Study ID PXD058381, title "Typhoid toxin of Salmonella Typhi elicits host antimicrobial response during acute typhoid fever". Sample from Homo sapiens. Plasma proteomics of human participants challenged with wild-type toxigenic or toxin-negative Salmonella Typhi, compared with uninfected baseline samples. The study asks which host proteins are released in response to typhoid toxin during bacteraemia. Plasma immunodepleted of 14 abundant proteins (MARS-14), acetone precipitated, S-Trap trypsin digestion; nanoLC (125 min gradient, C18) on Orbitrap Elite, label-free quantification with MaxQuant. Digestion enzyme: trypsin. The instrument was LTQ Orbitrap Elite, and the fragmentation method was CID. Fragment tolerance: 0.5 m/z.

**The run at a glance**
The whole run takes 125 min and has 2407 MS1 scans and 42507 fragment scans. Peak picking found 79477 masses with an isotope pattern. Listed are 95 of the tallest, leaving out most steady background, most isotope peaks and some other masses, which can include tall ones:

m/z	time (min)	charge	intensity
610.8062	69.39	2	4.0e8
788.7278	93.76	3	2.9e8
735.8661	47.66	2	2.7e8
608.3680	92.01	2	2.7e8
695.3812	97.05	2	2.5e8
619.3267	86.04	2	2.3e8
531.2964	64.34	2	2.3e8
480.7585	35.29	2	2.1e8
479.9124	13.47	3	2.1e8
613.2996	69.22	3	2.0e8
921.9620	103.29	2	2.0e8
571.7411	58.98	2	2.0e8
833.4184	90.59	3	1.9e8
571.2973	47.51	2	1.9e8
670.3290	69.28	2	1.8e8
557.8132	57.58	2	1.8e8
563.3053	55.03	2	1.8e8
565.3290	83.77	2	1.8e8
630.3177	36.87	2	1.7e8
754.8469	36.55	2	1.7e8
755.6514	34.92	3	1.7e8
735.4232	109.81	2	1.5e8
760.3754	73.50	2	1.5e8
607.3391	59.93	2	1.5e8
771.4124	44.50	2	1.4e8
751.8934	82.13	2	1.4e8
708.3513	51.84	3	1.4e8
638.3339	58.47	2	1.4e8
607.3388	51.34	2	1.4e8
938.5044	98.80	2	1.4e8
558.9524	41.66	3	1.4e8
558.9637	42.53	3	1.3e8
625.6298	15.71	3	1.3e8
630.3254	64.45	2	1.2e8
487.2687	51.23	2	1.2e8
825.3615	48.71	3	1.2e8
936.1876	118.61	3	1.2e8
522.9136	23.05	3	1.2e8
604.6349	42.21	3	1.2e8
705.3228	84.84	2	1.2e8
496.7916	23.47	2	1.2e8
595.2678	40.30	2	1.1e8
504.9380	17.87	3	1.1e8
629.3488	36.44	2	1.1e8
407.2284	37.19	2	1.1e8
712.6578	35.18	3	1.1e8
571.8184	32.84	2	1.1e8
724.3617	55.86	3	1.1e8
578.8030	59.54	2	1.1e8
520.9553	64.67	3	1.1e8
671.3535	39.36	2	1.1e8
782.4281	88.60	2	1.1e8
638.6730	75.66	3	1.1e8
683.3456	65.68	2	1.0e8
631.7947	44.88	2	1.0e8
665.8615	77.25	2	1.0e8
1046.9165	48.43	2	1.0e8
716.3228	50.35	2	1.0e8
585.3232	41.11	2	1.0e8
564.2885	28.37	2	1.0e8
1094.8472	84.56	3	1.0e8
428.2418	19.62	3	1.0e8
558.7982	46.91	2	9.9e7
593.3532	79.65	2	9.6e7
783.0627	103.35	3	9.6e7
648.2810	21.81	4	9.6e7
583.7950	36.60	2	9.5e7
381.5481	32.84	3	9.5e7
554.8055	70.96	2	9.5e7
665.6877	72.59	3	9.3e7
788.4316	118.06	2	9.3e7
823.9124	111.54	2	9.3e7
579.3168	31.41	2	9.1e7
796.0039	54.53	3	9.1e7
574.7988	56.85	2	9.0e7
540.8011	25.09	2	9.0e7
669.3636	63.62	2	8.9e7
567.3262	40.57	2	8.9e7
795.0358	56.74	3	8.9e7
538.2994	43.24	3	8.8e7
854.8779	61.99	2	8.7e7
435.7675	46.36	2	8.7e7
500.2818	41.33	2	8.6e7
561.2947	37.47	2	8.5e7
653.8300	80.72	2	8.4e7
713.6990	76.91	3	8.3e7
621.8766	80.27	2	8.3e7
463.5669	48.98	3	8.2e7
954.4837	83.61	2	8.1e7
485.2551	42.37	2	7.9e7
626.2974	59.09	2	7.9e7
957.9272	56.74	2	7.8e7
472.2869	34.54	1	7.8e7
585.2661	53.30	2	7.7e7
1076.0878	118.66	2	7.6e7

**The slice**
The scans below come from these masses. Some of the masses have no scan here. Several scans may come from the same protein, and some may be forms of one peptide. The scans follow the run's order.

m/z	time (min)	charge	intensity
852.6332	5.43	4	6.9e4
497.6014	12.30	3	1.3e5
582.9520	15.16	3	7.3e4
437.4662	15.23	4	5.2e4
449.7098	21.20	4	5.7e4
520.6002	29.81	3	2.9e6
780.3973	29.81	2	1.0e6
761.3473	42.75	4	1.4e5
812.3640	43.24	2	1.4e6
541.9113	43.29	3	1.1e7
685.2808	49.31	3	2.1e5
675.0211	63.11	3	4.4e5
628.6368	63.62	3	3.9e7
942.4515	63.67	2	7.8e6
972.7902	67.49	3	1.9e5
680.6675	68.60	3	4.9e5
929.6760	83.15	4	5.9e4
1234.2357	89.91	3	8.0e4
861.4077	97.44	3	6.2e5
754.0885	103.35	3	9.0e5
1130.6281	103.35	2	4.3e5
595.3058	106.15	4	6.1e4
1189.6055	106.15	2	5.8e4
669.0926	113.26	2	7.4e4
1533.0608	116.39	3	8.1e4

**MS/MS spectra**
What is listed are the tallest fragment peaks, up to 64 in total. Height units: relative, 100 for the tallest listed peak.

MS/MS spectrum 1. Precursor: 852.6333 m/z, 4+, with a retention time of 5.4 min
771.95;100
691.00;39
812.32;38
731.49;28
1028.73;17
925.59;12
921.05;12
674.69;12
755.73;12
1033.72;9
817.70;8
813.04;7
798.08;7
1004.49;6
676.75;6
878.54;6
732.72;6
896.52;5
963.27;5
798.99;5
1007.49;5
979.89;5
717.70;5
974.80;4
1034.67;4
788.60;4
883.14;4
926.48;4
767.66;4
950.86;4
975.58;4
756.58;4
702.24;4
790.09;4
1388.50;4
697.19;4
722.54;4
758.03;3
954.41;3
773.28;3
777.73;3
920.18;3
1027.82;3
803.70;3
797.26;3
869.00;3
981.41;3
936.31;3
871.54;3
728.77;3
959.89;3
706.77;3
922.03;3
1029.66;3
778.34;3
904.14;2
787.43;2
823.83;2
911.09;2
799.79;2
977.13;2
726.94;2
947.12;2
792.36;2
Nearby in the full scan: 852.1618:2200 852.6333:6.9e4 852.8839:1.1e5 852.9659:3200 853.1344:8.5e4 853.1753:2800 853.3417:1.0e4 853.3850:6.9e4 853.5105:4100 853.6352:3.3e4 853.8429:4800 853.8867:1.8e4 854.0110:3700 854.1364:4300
Identified fragments: no ion series assigned
Suggested sequence: no confident match

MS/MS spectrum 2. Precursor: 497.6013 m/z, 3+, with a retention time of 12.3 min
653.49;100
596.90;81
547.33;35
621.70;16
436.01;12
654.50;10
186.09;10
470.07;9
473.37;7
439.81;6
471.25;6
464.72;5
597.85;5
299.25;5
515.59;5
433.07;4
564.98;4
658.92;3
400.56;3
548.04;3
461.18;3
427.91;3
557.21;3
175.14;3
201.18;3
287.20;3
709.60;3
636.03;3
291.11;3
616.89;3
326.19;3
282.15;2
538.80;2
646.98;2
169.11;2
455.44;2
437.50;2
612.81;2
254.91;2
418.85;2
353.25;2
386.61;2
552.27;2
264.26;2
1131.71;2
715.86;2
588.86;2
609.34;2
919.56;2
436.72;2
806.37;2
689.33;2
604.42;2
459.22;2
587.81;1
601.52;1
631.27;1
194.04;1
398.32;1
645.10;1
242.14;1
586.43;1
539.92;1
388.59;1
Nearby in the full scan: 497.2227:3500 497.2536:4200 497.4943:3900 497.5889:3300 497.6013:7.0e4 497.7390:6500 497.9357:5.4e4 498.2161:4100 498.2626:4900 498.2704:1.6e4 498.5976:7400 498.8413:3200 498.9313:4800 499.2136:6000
Identified fragments: 175.14 -> y1 +R, 547.33 -> y8++, 596.90 -> y9++ +V, 653.49 -> y10++ +I, 436.01 -> y10+++, 186.09 -> b2 +GQ, 299.25 -> b3 +I, 658.92 -> b11++, 169.11 -> b2-NH3, 282.15 -> b3-NH3
Suggested sequence: GQIVFM(ox)NREPKR
Chance of being right: 99%

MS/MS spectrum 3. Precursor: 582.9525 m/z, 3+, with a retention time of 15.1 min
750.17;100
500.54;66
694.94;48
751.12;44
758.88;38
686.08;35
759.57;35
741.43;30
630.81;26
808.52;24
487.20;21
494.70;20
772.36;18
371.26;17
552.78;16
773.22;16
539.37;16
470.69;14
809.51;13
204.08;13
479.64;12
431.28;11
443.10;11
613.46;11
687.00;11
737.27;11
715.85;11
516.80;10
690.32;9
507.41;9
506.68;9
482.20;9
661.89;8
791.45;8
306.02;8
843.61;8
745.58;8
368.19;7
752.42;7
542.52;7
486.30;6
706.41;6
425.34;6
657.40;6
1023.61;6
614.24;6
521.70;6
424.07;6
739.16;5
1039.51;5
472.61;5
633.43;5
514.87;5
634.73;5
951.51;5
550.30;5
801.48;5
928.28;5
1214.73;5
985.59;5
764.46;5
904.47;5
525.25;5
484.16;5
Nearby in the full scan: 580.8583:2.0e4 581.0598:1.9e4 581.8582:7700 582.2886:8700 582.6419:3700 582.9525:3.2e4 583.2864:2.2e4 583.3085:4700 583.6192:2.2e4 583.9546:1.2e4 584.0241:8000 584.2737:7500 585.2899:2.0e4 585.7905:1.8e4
Identified fragments: 204.08 -> y2 +GK, 431.28 -> y4 +NL, 706.41 -> y6 +FQ, 843.61 -> y7 +H, 486.30 -> y8++ +K, 630.81 -> y10++ +EC(cam), 694.94 -> y11++ +Q, 758.88 -> y12++ +Q, 808.52 -> y13++ +V, 539.37 -> y13+++, 487.20 -> b4, 904.47 -> b7 +EC(cam)K, 715.85 -> b11++, 772.36 -> b12++ +L, 686.08 -> y11-H2O++
Suggested sequence: MVQQEC(cam)KHFQNLGK
Chance of being right: 99%

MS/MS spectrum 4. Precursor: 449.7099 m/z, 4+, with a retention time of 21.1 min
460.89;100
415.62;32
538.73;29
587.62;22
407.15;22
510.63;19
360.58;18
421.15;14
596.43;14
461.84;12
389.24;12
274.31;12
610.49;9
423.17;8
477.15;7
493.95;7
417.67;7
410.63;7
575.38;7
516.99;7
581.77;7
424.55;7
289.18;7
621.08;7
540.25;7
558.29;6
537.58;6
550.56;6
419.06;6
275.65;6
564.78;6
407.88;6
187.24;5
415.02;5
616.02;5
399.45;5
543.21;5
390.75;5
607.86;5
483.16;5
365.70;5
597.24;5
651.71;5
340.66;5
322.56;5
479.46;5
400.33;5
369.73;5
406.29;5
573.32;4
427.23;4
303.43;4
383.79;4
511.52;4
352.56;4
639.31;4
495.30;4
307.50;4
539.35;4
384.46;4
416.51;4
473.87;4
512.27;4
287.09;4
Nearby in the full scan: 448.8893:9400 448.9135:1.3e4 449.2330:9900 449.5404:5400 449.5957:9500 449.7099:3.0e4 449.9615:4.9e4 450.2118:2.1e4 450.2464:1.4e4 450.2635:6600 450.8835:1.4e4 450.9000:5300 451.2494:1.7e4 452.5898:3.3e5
Identified fragments: 460.89 -> y7++, 510.63 -> y8++ +V, 538.73 -> y9++ +G, 596.43 -> y10++ +D, 477.15 -> b3 +RC(cam)C(cam), 360.58 -> b5++ +QD, 389.24 -> b6++ +G
Suggested sequence: RC(cam)C(cam)QDGVTRLPM(ox)MR
Chance of being right: 70%
Also possible: RC(cam)C(cam)QDGVTRLPMM(ox)R, probability 30%
These differ only in where the modification sits.

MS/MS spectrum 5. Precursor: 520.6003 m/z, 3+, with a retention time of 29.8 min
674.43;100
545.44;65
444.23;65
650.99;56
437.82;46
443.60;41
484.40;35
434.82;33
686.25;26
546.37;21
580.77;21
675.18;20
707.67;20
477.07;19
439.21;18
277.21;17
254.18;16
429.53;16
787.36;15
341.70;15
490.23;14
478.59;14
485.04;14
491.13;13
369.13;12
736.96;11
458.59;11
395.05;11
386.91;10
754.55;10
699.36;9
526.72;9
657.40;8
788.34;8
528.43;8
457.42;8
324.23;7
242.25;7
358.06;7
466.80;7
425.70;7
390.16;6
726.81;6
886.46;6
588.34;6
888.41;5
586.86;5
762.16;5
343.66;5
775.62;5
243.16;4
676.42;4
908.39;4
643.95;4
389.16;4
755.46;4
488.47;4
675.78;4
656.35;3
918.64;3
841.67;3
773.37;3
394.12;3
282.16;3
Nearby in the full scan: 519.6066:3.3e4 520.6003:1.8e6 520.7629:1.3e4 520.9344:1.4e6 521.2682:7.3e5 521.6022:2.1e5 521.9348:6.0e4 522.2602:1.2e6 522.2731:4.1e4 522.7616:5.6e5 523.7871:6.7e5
Identified fragments: 674.43 -> y6, 773.37 -> y7 +V, 437.82 -> y8++ +T, 736.96 -> y13++, 686.25 -> b6, 787.36 -> b7 +T, 886.46 -> b8 +V, 444.23 -> b8++, 707.67 -> b13++, 656.35 -> y6-H2O, 657.40 -> y6-NH3, 434.82 -> y11+++ or b8-H2O++, 788.34 -> b7 isotope
Suggested sequence: SGNRDRTVQSPQSK
Chance of being right: 99%

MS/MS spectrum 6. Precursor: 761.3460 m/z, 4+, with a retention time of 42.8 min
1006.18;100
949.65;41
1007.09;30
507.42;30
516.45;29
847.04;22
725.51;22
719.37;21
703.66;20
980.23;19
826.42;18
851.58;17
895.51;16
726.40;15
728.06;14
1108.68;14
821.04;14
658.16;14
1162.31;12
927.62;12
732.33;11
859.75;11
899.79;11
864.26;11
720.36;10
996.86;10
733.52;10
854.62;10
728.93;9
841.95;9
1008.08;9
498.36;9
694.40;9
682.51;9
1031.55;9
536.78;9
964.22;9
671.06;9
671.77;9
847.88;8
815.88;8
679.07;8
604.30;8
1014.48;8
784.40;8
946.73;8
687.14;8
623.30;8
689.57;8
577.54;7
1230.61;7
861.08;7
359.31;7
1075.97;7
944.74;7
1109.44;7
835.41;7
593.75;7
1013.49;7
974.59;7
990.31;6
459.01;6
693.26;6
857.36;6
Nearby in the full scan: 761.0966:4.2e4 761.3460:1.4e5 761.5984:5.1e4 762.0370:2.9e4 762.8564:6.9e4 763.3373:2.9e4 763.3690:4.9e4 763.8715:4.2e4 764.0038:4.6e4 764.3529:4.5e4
Identified fragments: 359.31 -> y3 +PSR, 604.30 -> y6 +TGS, 719.37 -> y7 +D, 1031.55 -> y10 +PSQ, 516.45 -> y10++, 1108.68 -> y20++, 859.75 -> y24+++, 682.51 -> b6, 826.42 -> b8 +GS, 949.65 -> b17++, 1006.18 -> b18++ +L, 703.66 -> b19+++ +P, 1162.31 -> b21++ +SQ, 927.62 -> b26+++, 1013.49 -> y10-H2O, 1014.48 -> y10-NH3, 725.51 -> b14-H2O++, 720.36 -> y7 isotope
Suggested sequence: HLSQDTGSPSGM(ox)RPWEDLPSQDTGSPSR at M+1
Chance of being right: 40%
Also possible: something else, probability 60%

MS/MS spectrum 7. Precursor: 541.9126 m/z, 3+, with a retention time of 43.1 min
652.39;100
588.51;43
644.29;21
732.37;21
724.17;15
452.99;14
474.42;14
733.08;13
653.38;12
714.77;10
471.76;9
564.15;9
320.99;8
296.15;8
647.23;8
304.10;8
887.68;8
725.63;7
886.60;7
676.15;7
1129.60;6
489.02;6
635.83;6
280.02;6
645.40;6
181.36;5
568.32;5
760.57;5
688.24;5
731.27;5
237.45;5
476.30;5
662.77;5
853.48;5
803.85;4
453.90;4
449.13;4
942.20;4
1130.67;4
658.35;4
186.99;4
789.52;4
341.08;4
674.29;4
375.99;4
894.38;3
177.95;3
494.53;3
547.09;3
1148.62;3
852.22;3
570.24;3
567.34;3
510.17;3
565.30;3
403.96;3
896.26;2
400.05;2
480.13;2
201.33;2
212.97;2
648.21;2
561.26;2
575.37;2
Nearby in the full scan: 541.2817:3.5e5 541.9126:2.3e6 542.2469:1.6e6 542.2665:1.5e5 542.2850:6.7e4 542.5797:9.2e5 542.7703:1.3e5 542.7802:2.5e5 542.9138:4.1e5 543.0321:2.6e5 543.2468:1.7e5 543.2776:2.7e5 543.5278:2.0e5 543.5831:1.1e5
Identified fragments: 647.23 -> y5, 452.99 -> y7++ +TR, 588.51 -> y10++ +DGV, 652.39 -> y11++ +Q, 732.37 -> y12++ +C(cam), 320.99 -> b2 +C(cam)C(cam), 449.13 -> b3 +Q, 564.15 -> b4 +D, 296.15 -> y7-H2O+++, 547.09 -> b4-NH3, 565.30 -> b4 isotope, 648.21 -> y5 isotope
Suggested sequence: C(cam)C(cam)QDGVTRLPMMR
Chance of being right: 99%

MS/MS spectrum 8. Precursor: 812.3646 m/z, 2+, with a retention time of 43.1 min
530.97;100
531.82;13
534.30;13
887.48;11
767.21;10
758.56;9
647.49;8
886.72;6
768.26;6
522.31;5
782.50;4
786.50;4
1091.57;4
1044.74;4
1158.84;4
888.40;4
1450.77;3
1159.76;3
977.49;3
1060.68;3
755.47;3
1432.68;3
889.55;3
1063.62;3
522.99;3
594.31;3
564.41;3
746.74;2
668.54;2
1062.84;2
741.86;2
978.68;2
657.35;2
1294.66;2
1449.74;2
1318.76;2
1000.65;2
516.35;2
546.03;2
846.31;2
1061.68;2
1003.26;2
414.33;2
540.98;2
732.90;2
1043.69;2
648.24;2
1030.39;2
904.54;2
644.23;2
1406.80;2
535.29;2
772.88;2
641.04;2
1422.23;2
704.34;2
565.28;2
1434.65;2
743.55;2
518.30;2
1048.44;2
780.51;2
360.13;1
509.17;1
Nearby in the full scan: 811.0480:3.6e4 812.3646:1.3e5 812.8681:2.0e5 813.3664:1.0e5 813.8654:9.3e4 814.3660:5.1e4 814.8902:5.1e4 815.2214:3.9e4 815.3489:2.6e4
Identified fragments: 534.30 -> y4, 647.49 -> y5 +L, 1060.68 -> y9, 530.97 -> y9++, 564.41 -> b4, 977.49 -> b8, 1318.76 -> b11 +LPM, 1449.74 -> b12 +M, 516.35 -> y4-H2O, 786.50 -> y6-NH3, 887.48 -> y7-NH3, 1432.68 -> b12-NH3, 535.29 -> y4 isotope, 888.40 -> y7-NH3 isotope, 978.68 -> b8 isotope, 1061.68 -> y9 isotope
Suggested sequence: C(cam)C(cam)QDGVTRLPMMR
Chance of being right: 99%

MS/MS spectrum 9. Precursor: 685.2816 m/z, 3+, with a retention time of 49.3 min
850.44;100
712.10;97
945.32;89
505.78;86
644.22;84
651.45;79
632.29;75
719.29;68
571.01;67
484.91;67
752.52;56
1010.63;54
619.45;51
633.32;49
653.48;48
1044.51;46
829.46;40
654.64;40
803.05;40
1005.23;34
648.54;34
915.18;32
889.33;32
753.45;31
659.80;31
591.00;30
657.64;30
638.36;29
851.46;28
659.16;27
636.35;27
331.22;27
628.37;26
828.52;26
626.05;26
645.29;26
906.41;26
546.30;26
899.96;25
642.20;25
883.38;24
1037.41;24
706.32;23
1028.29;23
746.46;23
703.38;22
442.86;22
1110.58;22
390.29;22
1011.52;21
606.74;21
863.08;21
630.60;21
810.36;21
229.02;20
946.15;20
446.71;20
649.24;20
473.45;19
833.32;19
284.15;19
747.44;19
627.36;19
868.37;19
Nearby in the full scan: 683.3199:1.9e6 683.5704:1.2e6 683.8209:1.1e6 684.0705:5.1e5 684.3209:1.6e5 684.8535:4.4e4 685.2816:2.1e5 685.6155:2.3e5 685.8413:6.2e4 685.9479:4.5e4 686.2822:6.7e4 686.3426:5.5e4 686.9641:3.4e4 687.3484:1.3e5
Identified fragments: 331.22 -> y3 +SPK, 703.38 -> y6 +NEE, 850.44 -> y7 +F, 505.78 -> y8++ +C(cam), 712.10 -> y12++, 632.29 -> b5, 719.29 -> b6 +S, 945.32 -> b8 +PE, 473.45 -> b8++, 1044.51 -> b9 +V, 546.30 -> y9-H2O++, 851.46 -> y7 isotope, 946.15 -> b8 isotope
Suggested sequence: C(pyrocam)C(cam)KAESPEVC(cam)FNEESPK
Chance of being right: 70%
Also possible: something else, probability 30%

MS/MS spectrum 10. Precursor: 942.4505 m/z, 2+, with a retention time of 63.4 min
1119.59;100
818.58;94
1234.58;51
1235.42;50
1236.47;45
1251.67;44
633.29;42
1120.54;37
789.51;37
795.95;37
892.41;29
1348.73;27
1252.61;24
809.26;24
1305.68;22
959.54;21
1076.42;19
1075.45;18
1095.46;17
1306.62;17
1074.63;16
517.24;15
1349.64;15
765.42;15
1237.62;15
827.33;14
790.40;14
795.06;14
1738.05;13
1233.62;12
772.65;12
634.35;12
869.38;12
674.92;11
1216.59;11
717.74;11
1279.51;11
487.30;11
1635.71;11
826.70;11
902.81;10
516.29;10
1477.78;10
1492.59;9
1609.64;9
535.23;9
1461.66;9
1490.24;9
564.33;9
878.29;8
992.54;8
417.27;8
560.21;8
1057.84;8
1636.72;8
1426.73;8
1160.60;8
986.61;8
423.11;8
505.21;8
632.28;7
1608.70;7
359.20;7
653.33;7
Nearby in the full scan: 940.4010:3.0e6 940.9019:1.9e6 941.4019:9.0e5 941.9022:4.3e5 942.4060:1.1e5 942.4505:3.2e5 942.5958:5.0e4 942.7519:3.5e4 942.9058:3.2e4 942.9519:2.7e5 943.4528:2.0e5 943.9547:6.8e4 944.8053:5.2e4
Identified fragments: 423.11 -> y3 +FEK, 633.29 -> y5 +PL, 789.51 -> y6 +R, 959.54 -> y8 +GL, 1119.59 -> y9 +C(cam), 1234.58 -> y10 +D, 1305.68 -> y11 +A, 653.33 -> y11++, 1635.71 -> y15, 818.58 -> y15++, 892.41 -> y16++ +F, 765.42 -> b8, 1095.46 -> b11 +C(cam)GL, 1251.67 -> b12 +R, 1348.73 -> b13 +P, 674.92 -> b13++, 1461.66 -> b14 +L, 1608.70 -> b15 +F, 869.38 -> b16++ +E, 1216.59 -> y10-H2O, 632.28 -> b7-H2O, 1233.62 -> b12-H2O, 634.35 -> y5 isotope, 790.40 -> y6 isotope, 1120.54 -> y9 isotope, 1252.61 -> b12 isotope, 1306.62 -> y11 isotope, 1349.64 -> b13 isotope, 1609.64 -> b15 isotope, 1636.72 -> y15 isotope
Suggested sequence: TFGSGEADC(cam)GLRPLFEK
Chance of being right: 99%

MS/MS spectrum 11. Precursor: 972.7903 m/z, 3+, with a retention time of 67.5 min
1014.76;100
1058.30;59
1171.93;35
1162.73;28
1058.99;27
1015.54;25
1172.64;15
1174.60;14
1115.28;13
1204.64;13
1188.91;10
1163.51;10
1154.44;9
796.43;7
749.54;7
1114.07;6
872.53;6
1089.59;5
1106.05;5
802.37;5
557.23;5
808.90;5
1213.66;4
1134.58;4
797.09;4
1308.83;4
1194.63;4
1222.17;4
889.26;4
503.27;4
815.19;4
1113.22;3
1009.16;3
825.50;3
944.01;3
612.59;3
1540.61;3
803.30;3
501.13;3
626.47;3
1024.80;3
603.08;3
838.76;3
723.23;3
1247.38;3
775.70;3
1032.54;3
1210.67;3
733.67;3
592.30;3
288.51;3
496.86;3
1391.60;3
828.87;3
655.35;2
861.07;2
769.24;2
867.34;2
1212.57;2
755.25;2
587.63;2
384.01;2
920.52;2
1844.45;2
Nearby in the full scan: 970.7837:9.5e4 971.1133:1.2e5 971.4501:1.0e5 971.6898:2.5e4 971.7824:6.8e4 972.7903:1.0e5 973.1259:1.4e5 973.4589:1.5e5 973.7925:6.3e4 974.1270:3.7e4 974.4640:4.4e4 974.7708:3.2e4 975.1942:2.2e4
Identified fragments: 496.86 -> y8++, 1204.64 -> y10 +PD, 796.43 -> y13++ +QC(cam)V, 861.07 -> y14++ +E, 1014.76 -> y17++ +PPL, 1058.30 -> y18++ +S, 1171.93 -> y20++ +NL, 802.37 -> b8, 889.26 -> b9 +S, 1089.59 -> y9-H2O, 1162.73 -> y20-H2O++, 557.23 -> b6-H2O, 1188.91 -> b22-H2O++ or b22-NH3++, 803.30 -> b8 isotope
Suggested sequence: (fo)-SEGSSVNLSPPLEQC(cam)VPDRGQQYQGR
Chance of being right: 35%
Also possible: something else, probability 65%

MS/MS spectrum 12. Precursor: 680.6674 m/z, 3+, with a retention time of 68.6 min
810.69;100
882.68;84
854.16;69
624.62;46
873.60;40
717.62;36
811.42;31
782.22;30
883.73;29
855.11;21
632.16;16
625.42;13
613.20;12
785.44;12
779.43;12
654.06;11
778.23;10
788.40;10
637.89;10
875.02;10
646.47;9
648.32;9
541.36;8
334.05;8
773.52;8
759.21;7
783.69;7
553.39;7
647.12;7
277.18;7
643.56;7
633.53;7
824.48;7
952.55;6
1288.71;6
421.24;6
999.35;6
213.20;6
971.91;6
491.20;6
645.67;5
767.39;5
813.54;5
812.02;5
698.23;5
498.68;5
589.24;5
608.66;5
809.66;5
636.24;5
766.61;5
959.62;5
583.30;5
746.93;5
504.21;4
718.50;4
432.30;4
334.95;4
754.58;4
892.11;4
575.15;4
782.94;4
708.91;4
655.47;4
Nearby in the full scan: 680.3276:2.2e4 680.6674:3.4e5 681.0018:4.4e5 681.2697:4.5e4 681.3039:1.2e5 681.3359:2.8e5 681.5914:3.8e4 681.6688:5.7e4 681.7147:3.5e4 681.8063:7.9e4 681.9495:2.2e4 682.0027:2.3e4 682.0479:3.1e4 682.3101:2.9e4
Identified fragments: 624.62 -> y10++, 717.62 -> y12++ +AD, 782.22 -> y13++ +E, 810.69 -> y14++ +G, 854.16 -> y15++ +S, 882.68 -> y16++ +G, 637.89 -> y17+++ +F, 277.18 -> b2 +(fo)-TF, 334.05 -> b3 +G, 421.24 -> b4 +S, 646.47 -> y5-H2O, 873.60 -> y16-H2O++, 589.24 -> b6-H2O, 553.39 -> b11-H2O++
Suggested sequence: (fo)-TFGSGEADC(cam)GLRPLFEKK
Chance of being right: 35%
Also possible: something else, probability 65%

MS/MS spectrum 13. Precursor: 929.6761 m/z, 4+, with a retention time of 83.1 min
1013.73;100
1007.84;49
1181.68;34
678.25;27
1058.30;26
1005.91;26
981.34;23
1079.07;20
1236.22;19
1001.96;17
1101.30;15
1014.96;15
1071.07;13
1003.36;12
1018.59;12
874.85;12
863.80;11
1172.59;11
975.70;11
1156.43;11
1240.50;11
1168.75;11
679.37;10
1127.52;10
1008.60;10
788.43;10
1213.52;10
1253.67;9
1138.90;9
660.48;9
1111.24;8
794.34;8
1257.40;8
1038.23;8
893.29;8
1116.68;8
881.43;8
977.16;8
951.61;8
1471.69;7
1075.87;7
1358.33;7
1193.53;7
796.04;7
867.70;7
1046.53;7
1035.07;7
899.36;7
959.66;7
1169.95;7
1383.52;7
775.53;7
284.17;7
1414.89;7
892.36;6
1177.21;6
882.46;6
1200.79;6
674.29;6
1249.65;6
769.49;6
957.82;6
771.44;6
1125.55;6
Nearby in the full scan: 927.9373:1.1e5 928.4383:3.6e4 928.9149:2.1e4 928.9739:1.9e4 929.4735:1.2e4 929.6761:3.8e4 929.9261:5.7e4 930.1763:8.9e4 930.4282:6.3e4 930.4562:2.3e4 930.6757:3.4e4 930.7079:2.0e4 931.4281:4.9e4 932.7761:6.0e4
Identified fragments: 674.29 -> y5, 788.43 -> y6 +N, 1003.36 -> y8 +SQ, 881.43 -> y14++, 1005.91 -> y16++ +TF, 1079.07 -> y17++ +F, 981.34 -> y24+++, 1013.73 -> y25+++ +P, 678.25 -> b6, 775.53 -> b7 +P, 1116.68 -> b10 +PPF, 1213.52 -> b21++, 1181.68 -> b30+++, 660.48 -> b6-H2O, 951.61 -> b9-H2O, 1007.84 -> y25-H2O+++ or y25-NH3+++, 679.37 -> b6 isotope
Suggested sequence: ADKTYVPPPFSQDLFTFHADM(ox)C(cam)QSQNEELQR
Chance of being right: 99%

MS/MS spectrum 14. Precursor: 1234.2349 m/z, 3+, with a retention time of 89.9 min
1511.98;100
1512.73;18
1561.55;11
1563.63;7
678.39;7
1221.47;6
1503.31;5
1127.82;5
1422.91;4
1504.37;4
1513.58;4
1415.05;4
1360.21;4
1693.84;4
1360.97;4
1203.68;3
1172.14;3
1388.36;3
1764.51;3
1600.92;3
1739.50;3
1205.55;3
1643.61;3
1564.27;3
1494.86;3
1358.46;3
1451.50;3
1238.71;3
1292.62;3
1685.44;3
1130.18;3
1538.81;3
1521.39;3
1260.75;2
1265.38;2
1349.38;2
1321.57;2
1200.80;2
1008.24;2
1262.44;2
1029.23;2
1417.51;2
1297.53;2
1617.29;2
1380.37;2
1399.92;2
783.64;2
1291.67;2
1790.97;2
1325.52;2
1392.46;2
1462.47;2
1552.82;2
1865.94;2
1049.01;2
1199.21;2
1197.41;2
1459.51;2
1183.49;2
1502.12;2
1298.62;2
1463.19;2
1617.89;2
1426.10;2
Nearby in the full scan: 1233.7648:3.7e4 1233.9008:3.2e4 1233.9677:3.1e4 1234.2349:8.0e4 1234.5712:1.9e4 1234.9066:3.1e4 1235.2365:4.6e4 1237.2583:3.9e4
Identified fragments: 1291.67 -> y10, 1292.62 -> y21++, 1511.98 -> y25++, 1561.55 -> y26++ +V, 678.39 -> b6, 1203.68 -> b11, 1349.38 -> b23++
Suggested sequence: ADKTYVPPPFSQDLFTFHADMC(cam)QSQNEELQR at M+1
Chance of being right: 85%
Also possible: something else, probability 15%

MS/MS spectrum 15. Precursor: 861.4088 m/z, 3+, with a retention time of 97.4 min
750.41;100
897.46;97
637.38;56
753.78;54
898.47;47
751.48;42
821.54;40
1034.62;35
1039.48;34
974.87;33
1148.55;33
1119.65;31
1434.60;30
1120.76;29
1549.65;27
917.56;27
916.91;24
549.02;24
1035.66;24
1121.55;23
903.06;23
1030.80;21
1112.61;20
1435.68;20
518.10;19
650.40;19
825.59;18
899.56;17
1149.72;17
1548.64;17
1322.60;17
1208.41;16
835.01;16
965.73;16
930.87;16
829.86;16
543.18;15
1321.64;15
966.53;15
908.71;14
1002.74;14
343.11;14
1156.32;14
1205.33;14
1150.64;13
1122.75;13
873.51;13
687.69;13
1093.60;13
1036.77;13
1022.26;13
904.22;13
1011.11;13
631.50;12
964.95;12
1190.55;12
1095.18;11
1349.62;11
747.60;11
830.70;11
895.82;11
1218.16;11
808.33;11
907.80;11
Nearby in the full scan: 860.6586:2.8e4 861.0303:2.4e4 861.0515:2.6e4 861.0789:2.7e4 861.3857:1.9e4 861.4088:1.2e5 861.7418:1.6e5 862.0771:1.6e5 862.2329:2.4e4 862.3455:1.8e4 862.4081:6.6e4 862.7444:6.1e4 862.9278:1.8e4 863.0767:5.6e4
Identified fragments: 637.38 -> y5, 750.41 -> y6 +L, 897.46 -> y7 +F, 1034.62 -> y8 +H, 1148.55 -> y9 +N, 631.50 -> y10++ +L, 930.87 -> y15++, 974.87 -> y16++ +S, 1039.48 -> y17++ +E, 747.60 -> y18+++ +Y, 1156.32 -> y19++ +A, 343.11 -> b3 +C(cam)Q(-nh3)A, 1208.41 -> b10, 1321.64 -> b11 +L, 1434.60 -> b12 +L, 1548.64 -> b13 +N, 916.91 -> b15++ +HF, 1119.65 -> b18++ +LYE, 808.33 -> a7 or y20+++, 751.48 -> y6 isotope, 898.47 -> y7 isotope, 1035.66 -> y8 isotope, 1149.72 -> y9 isotope, 1435.68 -> b12 isotope
Suggested sequence: C(cam)Q(-nh3)AYESNRESLLNHFLYEVAR
Chance of being right: 85%
Also possible: something else, probability 15%

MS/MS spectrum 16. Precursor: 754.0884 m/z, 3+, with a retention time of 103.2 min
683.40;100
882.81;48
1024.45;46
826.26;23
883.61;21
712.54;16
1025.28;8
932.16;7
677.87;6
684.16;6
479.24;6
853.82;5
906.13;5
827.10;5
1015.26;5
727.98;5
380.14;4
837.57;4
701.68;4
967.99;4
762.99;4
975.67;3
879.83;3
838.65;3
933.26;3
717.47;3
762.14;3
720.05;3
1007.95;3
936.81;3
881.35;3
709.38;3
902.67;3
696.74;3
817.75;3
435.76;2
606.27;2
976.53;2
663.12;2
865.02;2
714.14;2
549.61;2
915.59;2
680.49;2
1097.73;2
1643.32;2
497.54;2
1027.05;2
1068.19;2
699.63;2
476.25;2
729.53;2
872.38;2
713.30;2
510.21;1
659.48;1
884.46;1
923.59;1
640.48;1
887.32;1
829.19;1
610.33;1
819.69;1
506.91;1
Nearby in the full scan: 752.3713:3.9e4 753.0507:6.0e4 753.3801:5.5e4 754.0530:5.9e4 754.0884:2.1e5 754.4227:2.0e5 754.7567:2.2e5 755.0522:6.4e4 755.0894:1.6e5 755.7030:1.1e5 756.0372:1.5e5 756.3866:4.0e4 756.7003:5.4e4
Identified fragments: 663.12 -> y11++, 712.54 -> y12++ +V, 762.14 -> y13++ +V, 826.26 -> y14++ +Q, 882.81 -> y15++ +L, 932.16 -> y16++ +V, 975.67 -> y17++ +S, 1024.45 -> y18++ +P, 683.40 -> y18+++, 837.57 -> b8, 879.83 -> b16++, 1015.26 -> y18-H2O++, 380.14 -> b4-H2O, 479.24 -> b5-H2O, 727.98 -> b14-H2O++
Suggested sequence: (fo)-GQPSVLQVVNLPIVERPVC(cam)K
Chance of being right: 85%
Also possible: something else, probability 15%

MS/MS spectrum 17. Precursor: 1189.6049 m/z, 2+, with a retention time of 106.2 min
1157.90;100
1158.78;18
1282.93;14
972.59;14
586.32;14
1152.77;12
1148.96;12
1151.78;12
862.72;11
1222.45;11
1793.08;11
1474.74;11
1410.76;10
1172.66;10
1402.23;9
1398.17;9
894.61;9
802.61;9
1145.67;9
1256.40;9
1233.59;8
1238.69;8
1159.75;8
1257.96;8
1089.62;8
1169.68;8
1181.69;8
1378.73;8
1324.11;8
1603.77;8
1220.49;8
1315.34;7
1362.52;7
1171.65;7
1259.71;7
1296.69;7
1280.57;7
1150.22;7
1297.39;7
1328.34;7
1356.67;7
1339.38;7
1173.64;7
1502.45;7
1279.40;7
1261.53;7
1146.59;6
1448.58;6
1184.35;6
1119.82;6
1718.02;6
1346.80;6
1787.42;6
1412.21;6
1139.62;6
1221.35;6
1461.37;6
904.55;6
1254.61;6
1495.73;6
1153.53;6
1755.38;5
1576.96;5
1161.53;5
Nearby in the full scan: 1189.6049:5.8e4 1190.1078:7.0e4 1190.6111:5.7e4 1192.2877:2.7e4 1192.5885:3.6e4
Identified fragments: 586.32 -> y5, 972.59 -> y9, 1233.59 -> y11 +NM(ox), 1346.80 -> y12 +L, 1474.74 -> y13 +K, 1603.77 -> y14 +E, 894.61 -> y16++ +AL, 1089.62 -> y19++ +FQD, 904.55 -> b8, 1145.67 -> b10 +KL, 1259.71 -> b11 +N, 1576.96 -> b14 +M(ox)GI, 1793.08 -> b16 +TD, 1378.73 -> a12, 802.61 -> y7 or y14++, 1146.59 -> b10 isotope
Suggested sequence: AEFQDALEKLNM(ox)GITDLQGLR
Chance of being right: 99%

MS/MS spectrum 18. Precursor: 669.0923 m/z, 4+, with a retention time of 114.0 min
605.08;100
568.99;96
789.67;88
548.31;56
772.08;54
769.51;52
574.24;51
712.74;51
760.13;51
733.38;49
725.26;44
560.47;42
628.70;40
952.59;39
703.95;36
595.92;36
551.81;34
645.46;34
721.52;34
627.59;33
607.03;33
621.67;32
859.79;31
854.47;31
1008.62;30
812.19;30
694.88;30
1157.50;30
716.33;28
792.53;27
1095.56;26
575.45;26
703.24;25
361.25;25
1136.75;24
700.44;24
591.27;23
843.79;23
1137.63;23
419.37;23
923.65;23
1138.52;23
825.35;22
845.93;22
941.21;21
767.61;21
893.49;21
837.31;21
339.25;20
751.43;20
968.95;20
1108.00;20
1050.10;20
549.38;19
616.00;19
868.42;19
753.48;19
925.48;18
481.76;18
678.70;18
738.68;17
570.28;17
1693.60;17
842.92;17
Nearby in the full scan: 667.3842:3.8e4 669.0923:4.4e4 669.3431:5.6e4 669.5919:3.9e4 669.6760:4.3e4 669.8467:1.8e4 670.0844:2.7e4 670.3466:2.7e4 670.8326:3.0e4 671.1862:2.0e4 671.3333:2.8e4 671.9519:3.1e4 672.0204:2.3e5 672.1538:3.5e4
Identified fragments: 361.25 -> y3 +VDK, 574.24 -> y5 +NV, 645.46 -> y6 +A, 792.53 -> y7 +F, 733.38 -> y13++, 621.67 -> b5, 419.37 -> b7++ +TD, 1095.56 -> b9 +EE, 548.31 -> b9++, 605.08 -> b10++ +L, 703.95 -> b12++ +Q(-nh3)S, 1108.00 -> b19++, 1157.50 -> b20++ +V, 772.08 -> b20+++, 1136.75 -> y10-H2O, 751.43 -> b13-H2O++, 837.31 -> b7 or b22-H2O+++, 854.47 -> y15++ or y22+++
Suggested sequence: LKHELTDEELQ(-nh3)SLFTNFANVVDK
Chance of being right: 40%
Also possible: LKHELTDEELQSLFTN(-nh3)FANVVDK, probability 30%; something else, probability 30%
These differ only in where the modification sits.

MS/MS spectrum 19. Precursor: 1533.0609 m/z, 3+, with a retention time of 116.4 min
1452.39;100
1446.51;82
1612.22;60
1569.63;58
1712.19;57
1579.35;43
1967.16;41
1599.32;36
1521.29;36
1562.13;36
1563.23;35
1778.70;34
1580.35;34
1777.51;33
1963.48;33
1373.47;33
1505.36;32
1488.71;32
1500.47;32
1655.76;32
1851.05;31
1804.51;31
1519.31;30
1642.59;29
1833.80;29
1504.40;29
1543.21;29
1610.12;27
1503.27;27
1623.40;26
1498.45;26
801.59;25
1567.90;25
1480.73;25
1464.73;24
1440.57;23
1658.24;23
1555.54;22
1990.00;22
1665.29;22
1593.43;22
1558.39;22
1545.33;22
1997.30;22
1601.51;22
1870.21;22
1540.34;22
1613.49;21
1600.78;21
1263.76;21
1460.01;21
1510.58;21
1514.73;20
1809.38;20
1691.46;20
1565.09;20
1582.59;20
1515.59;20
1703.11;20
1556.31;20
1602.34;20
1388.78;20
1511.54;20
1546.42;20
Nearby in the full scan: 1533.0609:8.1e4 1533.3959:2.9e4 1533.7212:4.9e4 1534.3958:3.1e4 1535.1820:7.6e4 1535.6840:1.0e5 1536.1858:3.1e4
Identified fragments: 1263.76 -> y10, 1464.73 -> y12 +SN, 1373.47 -> y23++, 1505.36 -> y25++ +TY, 1569.63 -> y27++ +GA, 1712.19 -> y30++ +GLD, 1777.51 -> y31++ +M, 1967.16 -> b18, 1610.12 -> b29++, 1500.47 -> b27-H2O++, 1601.51 -> b29-H2O++, 1452.39 -> y38+++ or b26++, 1833.80 -> y32++ or b17-H2O
Suggested sequence: LEPGKEYLIMGLDGATYDLEGHPQYLLDSNSWIEEMPSER at M+1
Chance of being right: 45%
Also possible: something else, probability 55%

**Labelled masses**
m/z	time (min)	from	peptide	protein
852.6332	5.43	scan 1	no label	-
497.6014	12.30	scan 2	GQIVFM(ox)NREPKR	C4A (or a close relative)
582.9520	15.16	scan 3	MVQQEC(cam)KHFQNLGK	AFM
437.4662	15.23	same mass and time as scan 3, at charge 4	MVQQEC(cam)KHFQNLGK	AFM
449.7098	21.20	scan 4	RC(cam)C(cam)QDGVTRLPM(ox)MR (site uncertain)	C4A (or a close relative)
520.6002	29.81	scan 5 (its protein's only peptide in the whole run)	SGNRDRTVQSPQSK	ZRSR2P1 (rests on one peptide)
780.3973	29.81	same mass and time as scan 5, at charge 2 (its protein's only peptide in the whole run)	SGNRDRTVQSPQSK	ZRSR2P1 (rests on one peptide)
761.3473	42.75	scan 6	HLSQDTGSPSGM(ox)RPWEDLPSQDTGSPSR at M+1 (only a guess)	F5, if the peptide is right
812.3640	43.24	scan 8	C(cam)C(cam)QDGVTRLPMMR	C4A (or a close relative)
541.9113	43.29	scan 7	C(cam)C(cam)QDGVTRLPMMR	C4A (or a close relative)
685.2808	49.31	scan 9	C(pyrocam)C(cam)KAESPEVC(cam)FNEESPK (uncertain)	AFM, if the peptide is right
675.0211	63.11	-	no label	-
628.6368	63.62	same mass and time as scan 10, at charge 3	TFGSGEADC(cam)GLRPLFEK	F2
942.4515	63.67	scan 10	TFGSGEADC(cam)GLRPLFEK	F2
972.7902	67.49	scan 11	(fo)-SEGSSVNLSPPLEQC(cam)VPDRGQQYQGR (only a guess)	F2, if the peptide is right
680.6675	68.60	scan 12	(fo)-TFGSGEADC(cam)GLRPLFEKK (only a guess)	F2, if the peptide is right
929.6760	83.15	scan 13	ADKTYVPPPFSQDLFTFHADM(ox)C(cam)QSQNEELQR	AFM
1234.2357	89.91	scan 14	ADKTYVPPPFSQDLFTFHADMC(cam)QSQNEELQR at M+1	AFM
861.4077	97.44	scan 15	C(cam)Q(-nh3)AYESNRESLLNHFLYEVAR	AFM
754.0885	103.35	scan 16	(fo)-GQPSVLQVVNLPIVERPVC(cam)K	F2
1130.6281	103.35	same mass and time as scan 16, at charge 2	(fo)-GQPSVLQVVNLPIVERPVC(cam)K	F2
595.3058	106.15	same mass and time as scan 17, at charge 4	AEFQDALEKLNM(ox)GITDLQGLR	C4A (or a close relative)
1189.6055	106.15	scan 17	AEFQDALEKLNM(ox)GITDLQGLR	C4A (or a close relative)
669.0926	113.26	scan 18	LKHELTDEELQ(-nh3)SLFTNFANVVDK (only a guess)	AFM, if the peptide is right
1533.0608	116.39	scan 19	LEPGKEYLIMGLDGATYDLEGHPQYLLDSNSWIEEMPSER at M+1 (only a guess)	C4A (or a close relative), if the peptide is right

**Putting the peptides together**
- Scans 2, 4, 7, 8 and 17: 4 peptides of Complement C4-A (C4A, P0C0L4). These scans cover residues 317-337, 513-524 and 701-714 of its 1744 residues. Each could also come from a close relative. Scan 19 may belong here too.
- Scans 3, 13, 14 and 15: 3 peptides of Afamin (AFM, P43652). These scans cover residues 148-168, 411-424 and 515-545 of its 599 residues. Scans 9 and 18 may belong here too.
- Scans 10 and 16: 2 peptides of Prothrombin (F2, P00734). These scans cover residues 328-344 and 518-537 of its 622 residues. Scans 11 and 12 may belong here too.